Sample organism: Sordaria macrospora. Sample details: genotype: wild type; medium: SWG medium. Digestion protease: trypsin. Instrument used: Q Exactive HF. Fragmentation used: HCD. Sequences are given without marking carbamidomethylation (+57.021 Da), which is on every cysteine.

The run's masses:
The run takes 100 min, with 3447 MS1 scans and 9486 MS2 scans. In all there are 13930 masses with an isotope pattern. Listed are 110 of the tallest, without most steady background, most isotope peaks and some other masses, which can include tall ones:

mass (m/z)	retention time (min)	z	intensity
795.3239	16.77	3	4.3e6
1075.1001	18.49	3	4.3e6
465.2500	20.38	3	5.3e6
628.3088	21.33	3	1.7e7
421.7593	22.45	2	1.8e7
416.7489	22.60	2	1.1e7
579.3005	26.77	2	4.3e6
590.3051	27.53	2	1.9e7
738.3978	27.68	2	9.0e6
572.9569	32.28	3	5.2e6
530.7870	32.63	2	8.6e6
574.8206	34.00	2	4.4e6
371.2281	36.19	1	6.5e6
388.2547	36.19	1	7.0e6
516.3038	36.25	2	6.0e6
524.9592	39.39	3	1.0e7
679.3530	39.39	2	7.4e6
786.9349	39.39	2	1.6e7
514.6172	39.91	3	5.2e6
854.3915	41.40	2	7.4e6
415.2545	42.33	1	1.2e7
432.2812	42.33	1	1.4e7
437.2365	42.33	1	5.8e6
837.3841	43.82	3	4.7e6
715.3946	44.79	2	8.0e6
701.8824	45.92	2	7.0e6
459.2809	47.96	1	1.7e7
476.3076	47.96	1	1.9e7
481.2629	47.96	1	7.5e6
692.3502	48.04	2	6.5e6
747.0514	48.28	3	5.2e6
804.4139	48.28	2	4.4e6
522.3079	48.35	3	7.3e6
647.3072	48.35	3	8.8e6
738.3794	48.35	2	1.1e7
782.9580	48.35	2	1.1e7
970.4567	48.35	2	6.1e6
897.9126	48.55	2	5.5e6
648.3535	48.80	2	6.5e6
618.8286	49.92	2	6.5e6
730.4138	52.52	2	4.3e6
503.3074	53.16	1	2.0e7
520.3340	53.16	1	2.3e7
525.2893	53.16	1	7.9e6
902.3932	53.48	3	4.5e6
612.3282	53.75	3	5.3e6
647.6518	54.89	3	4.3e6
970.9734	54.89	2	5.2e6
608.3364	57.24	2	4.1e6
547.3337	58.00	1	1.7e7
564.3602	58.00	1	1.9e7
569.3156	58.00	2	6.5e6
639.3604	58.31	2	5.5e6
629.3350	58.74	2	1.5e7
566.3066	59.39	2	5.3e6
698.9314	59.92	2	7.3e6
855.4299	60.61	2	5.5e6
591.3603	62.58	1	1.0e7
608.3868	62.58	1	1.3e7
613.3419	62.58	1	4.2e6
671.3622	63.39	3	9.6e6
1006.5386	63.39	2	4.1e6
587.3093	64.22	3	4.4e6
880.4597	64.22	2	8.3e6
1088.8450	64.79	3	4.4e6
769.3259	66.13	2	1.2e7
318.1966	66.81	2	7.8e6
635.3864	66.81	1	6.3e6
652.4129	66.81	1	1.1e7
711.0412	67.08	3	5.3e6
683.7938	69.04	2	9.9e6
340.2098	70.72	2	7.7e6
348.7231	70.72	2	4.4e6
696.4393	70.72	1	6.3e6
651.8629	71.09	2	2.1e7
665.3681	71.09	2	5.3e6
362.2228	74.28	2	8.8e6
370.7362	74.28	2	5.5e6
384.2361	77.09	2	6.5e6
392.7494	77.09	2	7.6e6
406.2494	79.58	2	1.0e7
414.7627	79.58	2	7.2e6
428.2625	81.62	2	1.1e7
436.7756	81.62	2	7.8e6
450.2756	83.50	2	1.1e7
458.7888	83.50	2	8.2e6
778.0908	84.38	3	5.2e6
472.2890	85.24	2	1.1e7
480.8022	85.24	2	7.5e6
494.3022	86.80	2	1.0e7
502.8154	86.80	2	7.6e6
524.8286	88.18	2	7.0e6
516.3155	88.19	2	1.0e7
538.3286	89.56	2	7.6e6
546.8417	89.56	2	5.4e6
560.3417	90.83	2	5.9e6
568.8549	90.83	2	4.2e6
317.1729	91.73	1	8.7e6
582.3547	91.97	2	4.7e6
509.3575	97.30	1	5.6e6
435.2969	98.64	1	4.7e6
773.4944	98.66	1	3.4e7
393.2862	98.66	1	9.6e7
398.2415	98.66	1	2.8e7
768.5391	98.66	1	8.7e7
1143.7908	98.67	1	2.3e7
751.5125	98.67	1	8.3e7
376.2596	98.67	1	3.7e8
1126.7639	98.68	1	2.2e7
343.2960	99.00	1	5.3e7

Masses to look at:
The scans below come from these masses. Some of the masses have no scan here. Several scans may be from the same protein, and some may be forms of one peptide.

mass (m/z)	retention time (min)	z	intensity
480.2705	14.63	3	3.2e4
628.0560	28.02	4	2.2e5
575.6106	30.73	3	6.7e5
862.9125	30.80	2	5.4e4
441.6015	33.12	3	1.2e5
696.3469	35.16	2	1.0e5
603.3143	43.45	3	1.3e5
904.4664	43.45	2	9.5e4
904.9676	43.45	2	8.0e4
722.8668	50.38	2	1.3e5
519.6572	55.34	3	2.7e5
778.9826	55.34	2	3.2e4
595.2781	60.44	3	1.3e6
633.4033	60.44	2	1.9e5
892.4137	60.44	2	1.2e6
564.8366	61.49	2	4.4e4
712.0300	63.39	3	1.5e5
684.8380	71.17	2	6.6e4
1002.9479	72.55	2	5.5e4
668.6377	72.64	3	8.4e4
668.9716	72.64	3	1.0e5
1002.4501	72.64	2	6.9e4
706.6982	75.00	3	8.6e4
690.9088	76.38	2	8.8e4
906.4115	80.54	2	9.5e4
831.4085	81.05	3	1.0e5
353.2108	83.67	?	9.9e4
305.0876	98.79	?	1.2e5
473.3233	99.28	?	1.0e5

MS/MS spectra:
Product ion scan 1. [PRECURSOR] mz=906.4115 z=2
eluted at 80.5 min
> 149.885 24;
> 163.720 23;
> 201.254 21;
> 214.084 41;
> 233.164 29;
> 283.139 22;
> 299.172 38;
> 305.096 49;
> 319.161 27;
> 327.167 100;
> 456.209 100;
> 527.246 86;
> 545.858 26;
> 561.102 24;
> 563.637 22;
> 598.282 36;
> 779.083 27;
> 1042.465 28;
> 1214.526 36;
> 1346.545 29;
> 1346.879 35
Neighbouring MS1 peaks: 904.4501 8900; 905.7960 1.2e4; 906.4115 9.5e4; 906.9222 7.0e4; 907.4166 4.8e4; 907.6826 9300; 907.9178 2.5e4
Identified fragments: {"y3": 319.161, "y9": 1042.465, "y11": 1214.526, "b2": 214.084, "b3": 327.167, "b4": 456.209, "b5": 527.246, "b6": 598.282, "a3": 299.172}
Call: [+27.9949]-NALEAAATCASEYLDGK - 40%
Source protein: Pyruvate decarboxylase (SMACR_03633, A0A8S9A2M8), if the peptide is right

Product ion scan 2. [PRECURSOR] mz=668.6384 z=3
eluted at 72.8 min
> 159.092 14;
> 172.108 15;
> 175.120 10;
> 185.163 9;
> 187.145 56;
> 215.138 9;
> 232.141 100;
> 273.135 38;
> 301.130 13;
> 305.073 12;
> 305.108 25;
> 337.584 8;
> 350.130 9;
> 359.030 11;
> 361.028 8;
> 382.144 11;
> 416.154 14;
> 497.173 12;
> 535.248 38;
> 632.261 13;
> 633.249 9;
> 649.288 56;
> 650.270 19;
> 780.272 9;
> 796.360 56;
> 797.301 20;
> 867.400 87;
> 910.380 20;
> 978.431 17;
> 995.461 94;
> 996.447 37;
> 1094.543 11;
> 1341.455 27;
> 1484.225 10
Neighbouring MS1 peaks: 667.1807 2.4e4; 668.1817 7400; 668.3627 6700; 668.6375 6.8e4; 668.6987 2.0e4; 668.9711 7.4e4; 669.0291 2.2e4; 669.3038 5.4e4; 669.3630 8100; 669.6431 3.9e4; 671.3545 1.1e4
Identified fragments: {"y1": 175.120, "y2": 232.141, "y5": 535.248, "y6": 649.288, "y7": 796.360, "y8": 867.400, "y9": 995.461, "b2": 301.130, "b3": 416.154, "b6": 797.301, "b7": 910.380, "y6-NH3": 632.261, "y9-NH3": 978.431, "b6-NH3": 780.272, "a2": 273.135, "internal YAM[+15.9949]": 382.144, "internal DYAM[+15.9949]": 497.173, "immonium W": 159.092}
Call: NWDYAM[+15.9949]LVQAFNSTDGR - 99%
Source protein: Pyruvate decarboxylase (SMACR_03633, A0A8S9A2M8)

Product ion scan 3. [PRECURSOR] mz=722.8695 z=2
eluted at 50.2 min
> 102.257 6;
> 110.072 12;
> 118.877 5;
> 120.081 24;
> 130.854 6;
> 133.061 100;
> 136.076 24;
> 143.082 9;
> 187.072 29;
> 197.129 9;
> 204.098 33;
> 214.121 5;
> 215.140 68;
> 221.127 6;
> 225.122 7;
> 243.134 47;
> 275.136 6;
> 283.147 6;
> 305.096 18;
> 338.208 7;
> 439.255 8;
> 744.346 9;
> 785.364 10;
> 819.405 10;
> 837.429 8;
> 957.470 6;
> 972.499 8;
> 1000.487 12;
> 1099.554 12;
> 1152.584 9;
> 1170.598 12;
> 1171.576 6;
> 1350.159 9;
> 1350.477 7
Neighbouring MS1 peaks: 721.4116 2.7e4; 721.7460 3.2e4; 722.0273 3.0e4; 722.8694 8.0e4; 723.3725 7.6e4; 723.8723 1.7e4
Identified fragments: {"y1": 133.061, "y2": 204.098, "y3": 275.136, "b2": 243.134, "b7": 837.429, "b8": 1000.487, "b9": 1099.554, "b10": 1170.598, "y2-NH3": 187.072, "y8-NH3": 785.364, "b2-H2O": 225.122, "b3-H2O": 338.208, "b4-H2O": 439.255, "b7-H2O": 819.405, "b10-H2O": 1152.584, "a2": 215.140, "a8": 972.499, "internal AA": 143.082, "internal AAA": 214.121, "immonium H": 110.072, "immonium Y": 136.076}
Call: ELITWGHYVAAAN - 99%
Source protein: Pyruvate decarboxylase (SMACR_03633, A0A8S9A2M8)

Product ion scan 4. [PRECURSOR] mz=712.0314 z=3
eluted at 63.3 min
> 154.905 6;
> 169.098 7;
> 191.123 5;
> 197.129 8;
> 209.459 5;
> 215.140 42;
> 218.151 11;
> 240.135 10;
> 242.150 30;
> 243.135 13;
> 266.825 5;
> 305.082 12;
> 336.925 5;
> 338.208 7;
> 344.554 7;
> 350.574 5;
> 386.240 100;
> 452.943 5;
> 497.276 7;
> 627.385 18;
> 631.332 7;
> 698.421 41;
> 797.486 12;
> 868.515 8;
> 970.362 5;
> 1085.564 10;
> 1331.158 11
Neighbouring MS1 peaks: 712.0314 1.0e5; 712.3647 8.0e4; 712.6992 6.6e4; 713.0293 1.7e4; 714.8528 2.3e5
Identified fragments: {"y2": 218.151, "y4": 386.240, "y6": 627.385, "y7": 698.421, "y8": 797.486, "y9": 868.515, "y11": 1085.564, "b2": 243.135, "b5": 631.332, "y5-NH3": 497.276, "b3-H2O": 338.208, "a2": 215.140, "internal PA": 169.098, "internal PAA": 240.135, "internal LQ": 242.150}
Call: ELLQFAEAM[+15.9949]GCAVALQPAAK - 90%
Source protein: Pyruvate decarboxylase (SMACR_03633, A0A8S9A2M8)

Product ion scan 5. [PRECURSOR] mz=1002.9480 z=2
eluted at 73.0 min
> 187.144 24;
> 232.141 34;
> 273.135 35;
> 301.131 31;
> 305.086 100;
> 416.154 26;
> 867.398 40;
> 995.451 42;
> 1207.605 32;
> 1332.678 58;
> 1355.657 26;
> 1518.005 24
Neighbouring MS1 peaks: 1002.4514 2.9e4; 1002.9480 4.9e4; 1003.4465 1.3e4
Identified fragments: {"y2": 232.141, "y8": 867.398, "y9": 995.451, "y11": 1207.605, "b2": 301.131, "b3": 416.154, "a2": 273.135}
Call: NWDYAM[+15.9949]LVQAFNSTDGR via the M+1 peak - 90%
Source protein: Pyruvate decarboxylase (SMACR_03633, A0A8S9A2M8)

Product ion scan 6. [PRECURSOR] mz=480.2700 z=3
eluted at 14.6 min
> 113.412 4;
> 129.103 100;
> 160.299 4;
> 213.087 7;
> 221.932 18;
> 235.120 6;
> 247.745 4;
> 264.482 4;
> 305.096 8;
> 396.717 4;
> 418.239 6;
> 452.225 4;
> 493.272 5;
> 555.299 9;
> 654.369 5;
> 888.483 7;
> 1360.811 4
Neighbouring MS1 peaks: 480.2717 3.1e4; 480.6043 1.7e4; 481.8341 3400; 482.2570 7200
Identified fragments: {"y4": 418.239, "y5": 555.299, "y6": 654.369, "y8": 888.483, "y9++": 493.272}
Call: LKPDPPHVHTAAR - 90%
Source protein: Pyruvate decarboxylase (SMACR_03633, A0A8S9A2M8)

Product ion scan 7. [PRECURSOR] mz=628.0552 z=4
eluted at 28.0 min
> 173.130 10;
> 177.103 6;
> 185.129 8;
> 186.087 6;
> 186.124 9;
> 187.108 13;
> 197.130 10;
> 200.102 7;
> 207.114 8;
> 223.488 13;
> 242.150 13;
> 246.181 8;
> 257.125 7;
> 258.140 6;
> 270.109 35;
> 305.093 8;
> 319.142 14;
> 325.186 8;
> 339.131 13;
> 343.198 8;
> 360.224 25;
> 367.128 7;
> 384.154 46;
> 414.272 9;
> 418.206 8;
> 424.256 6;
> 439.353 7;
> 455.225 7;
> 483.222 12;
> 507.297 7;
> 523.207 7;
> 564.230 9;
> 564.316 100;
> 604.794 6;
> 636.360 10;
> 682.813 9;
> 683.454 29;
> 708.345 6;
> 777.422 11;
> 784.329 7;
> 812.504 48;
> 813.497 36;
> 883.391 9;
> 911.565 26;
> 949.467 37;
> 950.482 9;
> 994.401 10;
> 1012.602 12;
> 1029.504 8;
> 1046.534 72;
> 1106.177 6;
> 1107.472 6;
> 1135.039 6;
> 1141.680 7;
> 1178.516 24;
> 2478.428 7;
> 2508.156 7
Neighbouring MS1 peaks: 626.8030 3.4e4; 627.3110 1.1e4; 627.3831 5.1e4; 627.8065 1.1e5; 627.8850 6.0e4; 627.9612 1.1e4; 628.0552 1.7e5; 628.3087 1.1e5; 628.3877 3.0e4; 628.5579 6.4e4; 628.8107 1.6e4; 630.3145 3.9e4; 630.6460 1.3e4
Identified fragments: none
Call: none found
Some peaks fit a peptide that may have been co-isolated: LGATVELRPLGK (2+), giving b3 242.150, b4 343.198, y4 414.272, y6 683.454, y7 812.504, y8 911.565

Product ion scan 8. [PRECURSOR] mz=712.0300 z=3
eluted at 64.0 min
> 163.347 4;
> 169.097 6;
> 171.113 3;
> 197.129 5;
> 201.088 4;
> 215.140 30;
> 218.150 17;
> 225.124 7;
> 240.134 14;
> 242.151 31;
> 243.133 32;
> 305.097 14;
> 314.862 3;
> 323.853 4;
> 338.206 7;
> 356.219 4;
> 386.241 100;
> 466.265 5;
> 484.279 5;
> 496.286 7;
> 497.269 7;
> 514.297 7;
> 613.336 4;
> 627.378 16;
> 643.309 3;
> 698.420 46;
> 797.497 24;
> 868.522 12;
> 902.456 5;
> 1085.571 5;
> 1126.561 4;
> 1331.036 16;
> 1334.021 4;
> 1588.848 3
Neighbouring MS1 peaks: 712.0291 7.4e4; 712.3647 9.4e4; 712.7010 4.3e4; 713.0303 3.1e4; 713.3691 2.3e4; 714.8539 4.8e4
The same precursor as scan 4. Shared peaks include that scan's b2, y2, y4, y6, y7, y8, y9 and y11.
Identified fragments: {"y2": 218.150, "y4": 386.241, "y5": 514.297, "y6": 627.378, "y7": 698.420, "y8": 797.497, "y9": 868.522, "y11": 1085.571, "b2": 243.133, "b3": 356.219, "b4": 484.279, "b8": 902.456, "y5-NH3": 497.269, "b2-H2O": 225.124, "b3-H2O": 338.206, "b4-H2O": 466.265, "b5-H2O": 613.336, "a2": 215.140, "internal PA": 169.097, "internal AV": 171.113, "internal AE": 201.088, "internal PAA": 240.134, "internal LQ": 242.151}
Call: ELLQFAEAM[+15.9949]GCAVALQPAAK - 99%
Source protein: Pyruvate decarboxylase (SMACR_03633, A0A8S9A2M8)

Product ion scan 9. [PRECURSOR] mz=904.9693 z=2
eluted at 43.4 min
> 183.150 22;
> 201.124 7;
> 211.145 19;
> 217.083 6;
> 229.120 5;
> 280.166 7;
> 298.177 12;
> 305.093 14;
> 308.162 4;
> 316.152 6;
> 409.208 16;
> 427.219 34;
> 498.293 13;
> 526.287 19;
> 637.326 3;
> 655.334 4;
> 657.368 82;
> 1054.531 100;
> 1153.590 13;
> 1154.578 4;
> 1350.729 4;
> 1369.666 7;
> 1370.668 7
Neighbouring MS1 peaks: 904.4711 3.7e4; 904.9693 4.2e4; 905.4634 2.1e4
Identified fragments: {"y6": 657.368, "y10": 1054.531, "y11": 1153.590, "y13": 1369.666, "b2": 229.120, "b5": 526.287, "b6": 655.334, "b3-H2O": 308.162, "b6-H2O": 637.326, "a2": 201.124, "a3": 298.177, "a5": 498.293, "internal PL-CO": 183.150, "internal PL": 211.145, "internal SE": 217.083, "internal SEV": 316.152, "internal PLSE": 427.219, "y13 13C": 1370.668}
Call: EVPLSEVPNADPQLGSR via the M+1 peak - 90%
Source protein: MoaB/Mog domain-containing protein (SMACR_05676, A0A8S8ZGB4)

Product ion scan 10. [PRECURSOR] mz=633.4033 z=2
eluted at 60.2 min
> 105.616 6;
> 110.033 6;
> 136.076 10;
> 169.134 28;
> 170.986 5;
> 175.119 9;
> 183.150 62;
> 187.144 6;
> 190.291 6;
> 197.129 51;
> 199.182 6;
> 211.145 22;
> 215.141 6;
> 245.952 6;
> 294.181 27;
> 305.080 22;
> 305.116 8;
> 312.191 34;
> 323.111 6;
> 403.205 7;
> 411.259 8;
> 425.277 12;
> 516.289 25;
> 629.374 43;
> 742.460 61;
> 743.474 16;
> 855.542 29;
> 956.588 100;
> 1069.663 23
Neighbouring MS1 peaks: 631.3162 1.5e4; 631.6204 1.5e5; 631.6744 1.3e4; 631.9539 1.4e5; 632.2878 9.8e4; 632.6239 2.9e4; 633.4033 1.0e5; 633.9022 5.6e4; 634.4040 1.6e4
Identified fragments: {"y1": 175.119, "y3": 403.205, "y4": 516.289, "y5": 629.374, "y6": 742.460, "y7": 855.542, "y8": 956.588, "b2": 197.129, "b4": 411.259, "a2": 169.134, "internal PI-CO": 183.150, "internal IT-CO": 187.144, "internal PI": 211.145, "internal IT": 215.141, "internal PIT-H2O": 294.181, "internal PIT": 312.191, "internal PITI": 425.277}
Call: VPITILLINNR - 99%
Source protein: Pyruvate decarboxylase (SMACR_03633, A0A8S9A2M8)

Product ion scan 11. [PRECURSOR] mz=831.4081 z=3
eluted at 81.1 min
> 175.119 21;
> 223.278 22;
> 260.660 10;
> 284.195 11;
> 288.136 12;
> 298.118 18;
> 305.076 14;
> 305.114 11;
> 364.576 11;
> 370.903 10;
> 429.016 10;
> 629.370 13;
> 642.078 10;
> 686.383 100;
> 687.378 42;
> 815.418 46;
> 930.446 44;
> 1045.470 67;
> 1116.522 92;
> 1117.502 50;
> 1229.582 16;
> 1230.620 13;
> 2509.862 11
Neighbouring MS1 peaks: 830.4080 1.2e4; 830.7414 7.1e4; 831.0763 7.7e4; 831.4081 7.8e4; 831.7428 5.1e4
Identified fragments: {"y1": 175.119, "y6": 686.383, "y7": 815.418, "y8": 930.446, "y9": 1045.470, "y10": 1116.522, "y11": 1229.582, "b2-H2O": 298.118, "a2": 288.136, "internal LGL": 284.195}
Call: EWSTEPTFLGLLADDEPATLER via the M+2 peak - 90%
Source protein: MoaB/Mog domain-containing protein (SMACR_05676, A0A8S8ZGB4)

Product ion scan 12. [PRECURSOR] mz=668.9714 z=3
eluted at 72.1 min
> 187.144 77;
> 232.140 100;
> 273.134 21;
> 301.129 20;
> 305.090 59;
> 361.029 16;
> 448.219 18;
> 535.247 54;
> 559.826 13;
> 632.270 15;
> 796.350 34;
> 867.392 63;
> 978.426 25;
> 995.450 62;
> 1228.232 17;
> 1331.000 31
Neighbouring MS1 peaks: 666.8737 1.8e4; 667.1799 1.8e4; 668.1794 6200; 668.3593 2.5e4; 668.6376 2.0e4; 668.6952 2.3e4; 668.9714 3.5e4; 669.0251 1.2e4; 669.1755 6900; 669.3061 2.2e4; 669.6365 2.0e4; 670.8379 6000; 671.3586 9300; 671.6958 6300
Identified fragments: {"y2": 232.140, "y4": 448.219, "y5": 535.247, "y7": 796.350, "y8": 867.392, "y9": 995.450, "b2": 301.129, "y6-NH3": 632.270, "y9-NH3": 978.426, "a2": 273.134}
Call: NWDYAM[+15.9949]LVQAFNSTDGR via the M+1 peak - 90%
Source protein: Pyruvate decarboxylase (SMACR_03633, A0A8S9A2M8)

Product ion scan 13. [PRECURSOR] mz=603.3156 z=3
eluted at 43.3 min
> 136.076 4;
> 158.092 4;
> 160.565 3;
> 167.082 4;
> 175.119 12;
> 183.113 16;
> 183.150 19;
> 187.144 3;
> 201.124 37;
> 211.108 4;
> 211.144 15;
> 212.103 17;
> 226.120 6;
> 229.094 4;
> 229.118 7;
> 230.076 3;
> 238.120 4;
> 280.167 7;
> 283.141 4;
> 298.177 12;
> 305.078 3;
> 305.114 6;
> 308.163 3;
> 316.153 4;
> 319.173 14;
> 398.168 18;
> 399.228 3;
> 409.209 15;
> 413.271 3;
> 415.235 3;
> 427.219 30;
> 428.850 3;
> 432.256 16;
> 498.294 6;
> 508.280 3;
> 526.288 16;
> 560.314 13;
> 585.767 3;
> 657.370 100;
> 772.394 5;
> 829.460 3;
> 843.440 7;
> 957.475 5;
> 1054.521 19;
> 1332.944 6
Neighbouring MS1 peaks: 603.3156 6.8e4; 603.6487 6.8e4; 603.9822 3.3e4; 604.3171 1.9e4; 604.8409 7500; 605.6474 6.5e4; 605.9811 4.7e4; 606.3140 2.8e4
Identified fragments: {"y1": 175.119, "y3": 319.173, "y4": 432.256, "y5": 560.314, "y6": 657.370, "y7": 772.394, "y8": 843.440, "y9": 957.475, "y10": 1054.521, "b2": 229.118, "b5": 526.288, "y1-NH3": 158.092, "y4-NH3": 415.235, "b2-H2O": 211.108, "b3-H2O": 308.163, "b5-H2O": 508.280, "a2": 201.124, "a3": 298.177, "a5": 498.294, "internal PL-CO": 183.150, "internal PL": 211.144, "internal PN": 212.103, "internal PQ": 226.120, "internal PNA": 283.141, "internal SEV": 316.153, "internal PNAD": 398.168, "internal PLSE": 427.219}
Call: EVPLSEVPNADPQLGSR - 99%
Source protein: MoaB/Mog domain-containing protein (SMACR_05676, A0A8S8ZGB4)

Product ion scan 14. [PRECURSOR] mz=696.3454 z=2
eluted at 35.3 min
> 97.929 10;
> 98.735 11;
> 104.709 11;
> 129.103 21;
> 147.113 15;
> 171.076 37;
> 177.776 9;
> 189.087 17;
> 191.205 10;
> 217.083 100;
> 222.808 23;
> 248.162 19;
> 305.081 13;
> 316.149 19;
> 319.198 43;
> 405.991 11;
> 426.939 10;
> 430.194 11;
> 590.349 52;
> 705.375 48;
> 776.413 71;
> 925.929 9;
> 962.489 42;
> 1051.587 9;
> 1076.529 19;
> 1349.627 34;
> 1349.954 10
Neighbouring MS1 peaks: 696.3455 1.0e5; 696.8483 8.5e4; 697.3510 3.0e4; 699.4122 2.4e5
Identified fragments: {"y1": 147.113, "y2": 248.162, "y3": 319.198, "y6": 590.349, "y7": 705.375, "y8": 776.413, "y9": 962.489, "y10": 1076.529, "b2": 217.083, "b3": 316.149, "b4": 430.194, "y1-H2O": 129.103, "a2": 189.087}
Call: TDVNWADGTIATK - 99%
Source protein: MoaB/Mog domain-containing protein (SMACR_05676, A0A8S8ZGB4)

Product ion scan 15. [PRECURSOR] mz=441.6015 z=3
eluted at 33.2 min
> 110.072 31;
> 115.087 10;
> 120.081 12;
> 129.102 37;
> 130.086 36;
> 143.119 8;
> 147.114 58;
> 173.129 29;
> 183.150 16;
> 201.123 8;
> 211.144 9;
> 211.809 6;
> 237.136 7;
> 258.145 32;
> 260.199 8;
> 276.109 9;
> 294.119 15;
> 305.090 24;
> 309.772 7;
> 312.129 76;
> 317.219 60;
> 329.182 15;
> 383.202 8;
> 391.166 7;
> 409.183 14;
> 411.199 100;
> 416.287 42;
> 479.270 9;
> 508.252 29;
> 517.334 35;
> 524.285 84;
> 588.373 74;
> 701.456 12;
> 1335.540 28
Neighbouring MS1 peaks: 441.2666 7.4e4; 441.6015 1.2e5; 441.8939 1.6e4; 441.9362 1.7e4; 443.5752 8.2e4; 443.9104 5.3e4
Identified fragments: {"y1": 147.114, "y2": 260.199, "y3": 317.219, "y4": 416.287, "y5": 517.334, "y6": 588.373, "y7": 701.456, "b3": 312.129, "b4": 411.199, "b5": 524.285, "y1-H2O": 129.102, "y1-NH3": 130.086, "b3-H2O": 294.119, "a4": 383.202, "internal TV-CO": 173.129, "internal LP-CO": 183.150, "internal TV": 201.123, "internal LP": 211.144, "internal HV": 237.136, "internal TVG": 258.145, "internal ATVG": 329.182, "immonium H": 110.072}
Call: SSHVLPLATVGIK via the M+1 peak - 99%
Source protein: MoaB/Mog domain-containing protein (SMACR_05676, A0A8S8ZGB4)

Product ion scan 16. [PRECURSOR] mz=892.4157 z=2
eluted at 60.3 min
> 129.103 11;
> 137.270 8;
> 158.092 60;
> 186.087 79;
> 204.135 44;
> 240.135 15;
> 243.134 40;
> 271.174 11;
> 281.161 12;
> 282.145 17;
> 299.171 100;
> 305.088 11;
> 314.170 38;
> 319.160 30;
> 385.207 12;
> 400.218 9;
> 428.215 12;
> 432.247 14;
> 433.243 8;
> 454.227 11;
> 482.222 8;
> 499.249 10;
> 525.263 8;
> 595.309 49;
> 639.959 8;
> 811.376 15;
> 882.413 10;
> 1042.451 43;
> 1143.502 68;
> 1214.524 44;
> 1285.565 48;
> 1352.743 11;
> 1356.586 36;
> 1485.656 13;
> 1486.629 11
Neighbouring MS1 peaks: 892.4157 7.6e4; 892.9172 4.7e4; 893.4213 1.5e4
Identified fragments: {"y2": 204.135, "y3": 319.160, "y4": 432.247, "y5": 595.309, "y7": 811.376, "y8": 882.413, "y9": 1042.451, "y10": 1143.502, "y11": 1214.524, "y12": 1285.565, "y13": 1356.586, "y14": 1485.656, "b2": 186.087, "b3": 299.171, "b4": 428.215, "b5": 499.249, "y1-H2O": 129.103, "b3-H2O": 281.161, "b3-NH3": 282.145, "b5-NH3": 482.222, "a2": 158.092, "a3": 271.174, "a4": 400.218, "internal LE": 243.134, "internal ALE": 314.170, "internal ALEA": 385.207}
Call: NALEAAATCASEYLDGK - 99%
Source protein: Pyruvate decarboxylase (SMACR_03633, A0A8S9A2M8)

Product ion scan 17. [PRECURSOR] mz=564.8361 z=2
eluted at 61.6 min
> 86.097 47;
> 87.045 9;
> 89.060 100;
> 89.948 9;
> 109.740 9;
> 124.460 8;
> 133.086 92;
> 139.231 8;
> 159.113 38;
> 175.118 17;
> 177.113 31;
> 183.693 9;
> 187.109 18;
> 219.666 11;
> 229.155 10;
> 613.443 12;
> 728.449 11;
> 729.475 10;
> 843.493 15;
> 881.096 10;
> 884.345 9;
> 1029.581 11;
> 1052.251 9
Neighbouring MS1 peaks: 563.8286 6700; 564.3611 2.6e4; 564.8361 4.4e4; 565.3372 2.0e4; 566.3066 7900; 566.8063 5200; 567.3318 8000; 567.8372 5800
Identified fragments: {"y1": 175.118, "y5": 613.443, "y7": 843.493, "y9": 1029.581, "b2": 187.109, "a2": 159.113, "immonium L/I": 86.097}
Call: VSVDDLLLVR - 99%
Source protein: FAM50A/XAP5 C-terminal domain-containing protein (SMACR_09440, A0A8S8ZBQ0)

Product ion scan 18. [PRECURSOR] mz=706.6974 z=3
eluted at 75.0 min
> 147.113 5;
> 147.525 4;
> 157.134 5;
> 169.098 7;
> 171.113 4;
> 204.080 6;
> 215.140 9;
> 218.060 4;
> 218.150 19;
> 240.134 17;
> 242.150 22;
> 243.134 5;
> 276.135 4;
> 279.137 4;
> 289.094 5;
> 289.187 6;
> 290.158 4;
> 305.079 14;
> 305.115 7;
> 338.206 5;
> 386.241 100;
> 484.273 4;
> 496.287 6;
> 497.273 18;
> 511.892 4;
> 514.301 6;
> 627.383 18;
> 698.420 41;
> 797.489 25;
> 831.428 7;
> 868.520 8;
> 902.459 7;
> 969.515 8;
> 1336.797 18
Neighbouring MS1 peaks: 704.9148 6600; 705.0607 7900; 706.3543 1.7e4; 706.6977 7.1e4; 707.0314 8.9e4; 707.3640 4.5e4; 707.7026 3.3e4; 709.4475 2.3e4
Compared with scan 8, this peptide measures about 16.00 Da lighter. Recurring here: that scan's b8, y2, y4, y5, y6, y7, y8 and y9.
Identified fragments: {"y1": 147.113, "y2": 218.150, "y3": 289.187, "y4": 386.241, "y5": 514.301, "y6": 627.383, "y7": 698.420, "y8": 797.489, "y9": 868.520, "b2": 243.134, "b4": 484.273, "b7": 831.428, "b8": 902.459, "y5-NH3": 497.273, "b3-H2O": 338.206, "a2": 215.140, "internal PA": 169.098, "internal AV": 171.113, "internal GC": 218.060, "internal PAA": 240.134, "internal LQ": 242.150, "internal QF": 276.135}
Call: ELLQFAEAMGCAVALQPAAK - 99%
Source protein: Pyruvate decarboxylase (SMACR_03633, A0A8S9A2M8)

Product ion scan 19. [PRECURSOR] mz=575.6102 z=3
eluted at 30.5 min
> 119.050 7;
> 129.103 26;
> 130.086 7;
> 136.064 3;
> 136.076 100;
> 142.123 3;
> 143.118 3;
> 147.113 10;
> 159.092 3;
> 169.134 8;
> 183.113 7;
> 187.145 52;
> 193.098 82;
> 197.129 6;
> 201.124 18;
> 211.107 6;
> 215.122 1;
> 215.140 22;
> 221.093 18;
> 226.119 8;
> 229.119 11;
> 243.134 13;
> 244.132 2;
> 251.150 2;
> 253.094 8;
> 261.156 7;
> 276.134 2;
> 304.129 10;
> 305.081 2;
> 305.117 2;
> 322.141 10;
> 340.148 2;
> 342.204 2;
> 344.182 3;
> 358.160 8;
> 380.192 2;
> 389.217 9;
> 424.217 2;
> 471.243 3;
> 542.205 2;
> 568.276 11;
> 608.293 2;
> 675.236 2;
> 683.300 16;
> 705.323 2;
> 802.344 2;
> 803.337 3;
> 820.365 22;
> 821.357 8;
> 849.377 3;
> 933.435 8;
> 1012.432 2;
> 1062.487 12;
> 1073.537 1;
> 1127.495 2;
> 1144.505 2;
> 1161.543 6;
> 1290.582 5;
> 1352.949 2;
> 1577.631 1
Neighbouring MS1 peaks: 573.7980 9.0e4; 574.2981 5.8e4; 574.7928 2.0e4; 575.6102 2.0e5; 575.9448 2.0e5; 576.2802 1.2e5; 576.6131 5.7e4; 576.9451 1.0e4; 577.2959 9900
Identified fragments: {"y1": 147.113, "y2": 261.156, "y3": 424.217, "y5": 568.276, "y6": 683.300, "y7": 820.365, "y8": 933.435, "y9": 1062.487, "y10": 1161.543, "y11": 1290.582, "b2": 221.093, "b3": 322.141, "y1-H2O": 129.103, "y1-NH3": 130.086, "y2-NH3": 244.132, "y7-H2O": 802.344, "y7-NH3": 803.337, "b3-H2O": 304.129, "a2": 193.098, "internal TI-CO": 187.145, "internal TI-H2O": 197.129, "internal EV-CO": 201.124, "internal EV-H2O": 211.107, "internal TI": 215.140, "internal EV": 229.119, "internal IE": 243.134, "internal IH": 251.150, "internal HD": 253.094, "internal IEV": 342.204, "internal TIE": 344.182, "internal EVE": 358.160, "internal EIH": 380.192, "internal IEVE": 471.243, "immonium Y": 136.076}
Call: GYTIEVEIHDGSYNK - 99%
Source protein: Pyruvate decarboxylase (SMACR_03633, A0A8S9A2M8)

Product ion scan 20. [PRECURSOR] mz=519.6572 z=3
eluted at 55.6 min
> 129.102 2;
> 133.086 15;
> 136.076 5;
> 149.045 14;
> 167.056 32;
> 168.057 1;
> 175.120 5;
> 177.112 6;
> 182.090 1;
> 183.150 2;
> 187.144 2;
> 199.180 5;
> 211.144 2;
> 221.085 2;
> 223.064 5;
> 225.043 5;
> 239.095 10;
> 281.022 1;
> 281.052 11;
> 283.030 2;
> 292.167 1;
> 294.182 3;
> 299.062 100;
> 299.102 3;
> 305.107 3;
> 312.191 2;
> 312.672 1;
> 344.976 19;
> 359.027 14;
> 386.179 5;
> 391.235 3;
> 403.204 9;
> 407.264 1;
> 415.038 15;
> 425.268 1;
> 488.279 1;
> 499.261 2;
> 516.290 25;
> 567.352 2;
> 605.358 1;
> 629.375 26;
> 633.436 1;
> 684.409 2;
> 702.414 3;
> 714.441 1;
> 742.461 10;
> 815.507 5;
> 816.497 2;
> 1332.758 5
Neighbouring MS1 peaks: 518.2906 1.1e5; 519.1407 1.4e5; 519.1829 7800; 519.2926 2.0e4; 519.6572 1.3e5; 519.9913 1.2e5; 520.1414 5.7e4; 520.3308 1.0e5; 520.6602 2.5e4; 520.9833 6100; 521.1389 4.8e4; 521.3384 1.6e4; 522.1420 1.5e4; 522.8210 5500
Against scan 10, the neutral mass is about 291.16 Da heavier. Recurring here: that scan's y1, y3, y4, y5 and y6. Shifted by that mass: scan 10's b2 to 488.279 (b4 here), b4 to 702.414 (b6 here).
Identified fragments: {"y1": 175.120, "y3": 403.204, "y4": 516.290, "y5": 629.375, "y6": 742.461, "b2": 292.167, "b3": 391.235, "b4": 488.279, "b6": 702.414, "b7": 815.507, "y3-NH3": 386.179, "y4-NH3": 499.261, "b6-H2O": 684.409, "internal PIT-H2O": 294.182, "internal PIT": 312.191, "immonium Y": 136.076}
Call: YKVPITILLINNR - 99%
Source protein: Pyruvate decarboxylase (SMACR_03633, A0A8S9A2M8)

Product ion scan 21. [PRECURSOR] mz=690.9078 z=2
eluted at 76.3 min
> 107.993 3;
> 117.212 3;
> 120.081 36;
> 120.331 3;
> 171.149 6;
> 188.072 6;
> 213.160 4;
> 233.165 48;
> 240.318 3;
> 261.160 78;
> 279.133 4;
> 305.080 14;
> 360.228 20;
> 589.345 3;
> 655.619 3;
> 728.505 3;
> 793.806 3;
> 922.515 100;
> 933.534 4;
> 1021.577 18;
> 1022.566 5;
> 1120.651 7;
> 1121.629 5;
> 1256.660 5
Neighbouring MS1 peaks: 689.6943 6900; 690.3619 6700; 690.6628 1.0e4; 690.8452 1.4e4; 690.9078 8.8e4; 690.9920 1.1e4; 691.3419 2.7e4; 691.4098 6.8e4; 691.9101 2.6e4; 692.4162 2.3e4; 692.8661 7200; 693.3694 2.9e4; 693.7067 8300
Identified fragments: {"y7": 922.515, "y8": 1021.577, "y9": 1120.651, "b2": 261.160, "b3": 360.228, "a2": 233.165, "internal LV": 213.160, "immonium F": 120.081}
Call: FLVVPYLQFVR - 90%
Source protein: MoaB/Mog domain-containing protein (SMACR_05676, A0A8S8ZGB4)

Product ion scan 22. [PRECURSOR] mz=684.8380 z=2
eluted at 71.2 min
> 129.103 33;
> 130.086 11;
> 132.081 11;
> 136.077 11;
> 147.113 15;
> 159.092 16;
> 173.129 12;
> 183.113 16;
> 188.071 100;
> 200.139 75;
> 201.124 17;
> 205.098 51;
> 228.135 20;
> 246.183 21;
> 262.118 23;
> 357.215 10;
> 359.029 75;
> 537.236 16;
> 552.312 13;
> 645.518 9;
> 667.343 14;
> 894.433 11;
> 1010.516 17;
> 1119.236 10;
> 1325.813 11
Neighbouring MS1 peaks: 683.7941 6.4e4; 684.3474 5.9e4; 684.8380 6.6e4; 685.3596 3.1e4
Identified fragments: none
Call: unidentified

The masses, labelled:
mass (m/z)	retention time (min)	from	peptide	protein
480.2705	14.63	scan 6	LKPDPPHVHTAAR	Pyruvate decarboxylase (A0A8S9A2M8)
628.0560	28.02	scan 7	no label	-
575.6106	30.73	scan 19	GYTIEVEIHDGSYNK	Pyruvate decarboxylase (A0A8S9A2M8)
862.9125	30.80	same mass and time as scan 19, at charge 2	GYTIEVEIHDGSYNK	Pyruvate decarboxylase (A0A8S9A2M8)
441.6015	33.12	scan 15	SSHVLPLATVGIK via the M+1 peak	MoaB/Mog domain-containing protein (A0A8S8ZGB4)
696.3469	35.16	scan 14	TDVNWADGTIATK	MoaB/Mog domain-containing protein (A0A8S8ZGB4)
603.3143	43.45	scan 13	EVPLSEVPNADPQLGSR	MoaB/Mog domain-containing protein (A0A8S8ZGB4)
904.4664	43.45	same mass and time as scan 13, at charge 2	EVPLSEVPNADPQLGSR	MoaB/Mog domain-containing protein (A0A8S8ZGB4)
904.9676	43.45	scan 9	EVPLSEVPNADPQLGSR via the M+1 peak	MoaB/Mog domain-containing protein (A0A8S8ZGB4)
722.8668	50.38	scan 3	ELITWGHYVAAAN	Pyruvate decarboxylase (A0A8S9A2M8)
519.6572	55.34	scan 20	YKVPITILLINNR	Pyruvate decarboxylase (A0A8S9A2M8)
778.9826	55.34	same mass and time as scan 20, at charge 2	YKVPITILLINNR	Pyruvate decarboxylase (A0A8S9A2M8)
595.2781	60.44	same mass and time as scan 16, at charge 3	NALEAAATCASEYLDGK	Pyruvate decarboxylase (A0A8S9A2M8)
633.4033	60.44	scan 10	VPITILLINNR	Pyruvate decarboxylase (A0A8S9A2M8)
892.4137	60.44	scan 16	NALEAAATCASEYLDGK	Pyruvate decarboxylase (A0A8S9A2M8)
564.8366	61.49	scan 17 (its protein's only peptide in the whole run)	VSVDDLLLVR	FAM50A/XAP5 C-terminal domain-containing protein (A0A8S8ZBQ0) (rests on one peptide)
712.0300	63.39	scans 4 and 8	ELLQFAEAM[+15.9949]GCAVALQPAAK	Pyruvate decarboxylase (A0A8S9A2M8)
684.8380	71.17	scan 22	no label	-
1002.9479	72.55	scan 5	NWDYAM[+15.9949]LVQAFNSTDGR via the M+1 peak	Pyruvate decarboxylase (A0A8S9A2M8)
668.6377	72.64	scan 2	NWDYAM[+15.9949]LVQAFNSTDGR	Pyruvate decarboxylase (A0A8S9A2M8)
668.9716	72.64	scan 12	NWDYAM[+15.9949]LVQAFNSTDGR via the M+1 peak	Pyruvate decarboxylase (A0A8S9A2M8)
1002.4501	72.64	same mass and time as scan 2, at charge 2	NWDYAM[+15.9949]LVQAFNSTDGR	Pyruvate decarboxylase (A0A8S9A2M8)
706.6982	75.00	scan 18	ELLQFAEAMGCAVALQPAAK	Pyruvate decarboxylase (A0A8S9A2M8)
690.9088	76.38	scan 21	FLVVPYLQFVR	MoaB/Mog domain-containing protein (A0A8S8ZGB4)
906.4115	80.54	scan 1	[+27.9949]-NALEAAATCASEYLDGK (only a guess)	Pyruvate decarboxylase (A0A8S9A2M8), if the peptide is right
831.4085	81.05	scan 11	EWSTEPTFLGLLADDEPATLER via the M+2 peak	MoaB/Mog domain-containing protein (A0A8S8ZGB4)
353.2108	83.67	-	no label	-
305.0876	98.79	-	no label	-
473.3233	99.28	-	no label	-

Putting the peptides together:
- Scans 2, 3, 4, 5, 6, 8, 10, 12, 16, 18, 19 and 20: 8 peptides of Pyruvate decarboxylase (SMACR_03633, A0A8S9A2M8). These scans cover residues 43-59, 78-97, 197-209, 272-299, 302-318 and 359-371 of its 382 residues. Scan 1 may belong here too.
- Scans 9, 11, 13, 14, 15 and 21: 5 peptides of MoaB/Mog domain-containing protein (SMACR_05676, A0A8S8ZGB4). These scans cover residues 15-31, 67-79, 101-113, 134-155 and 240-250 of its 363 residues.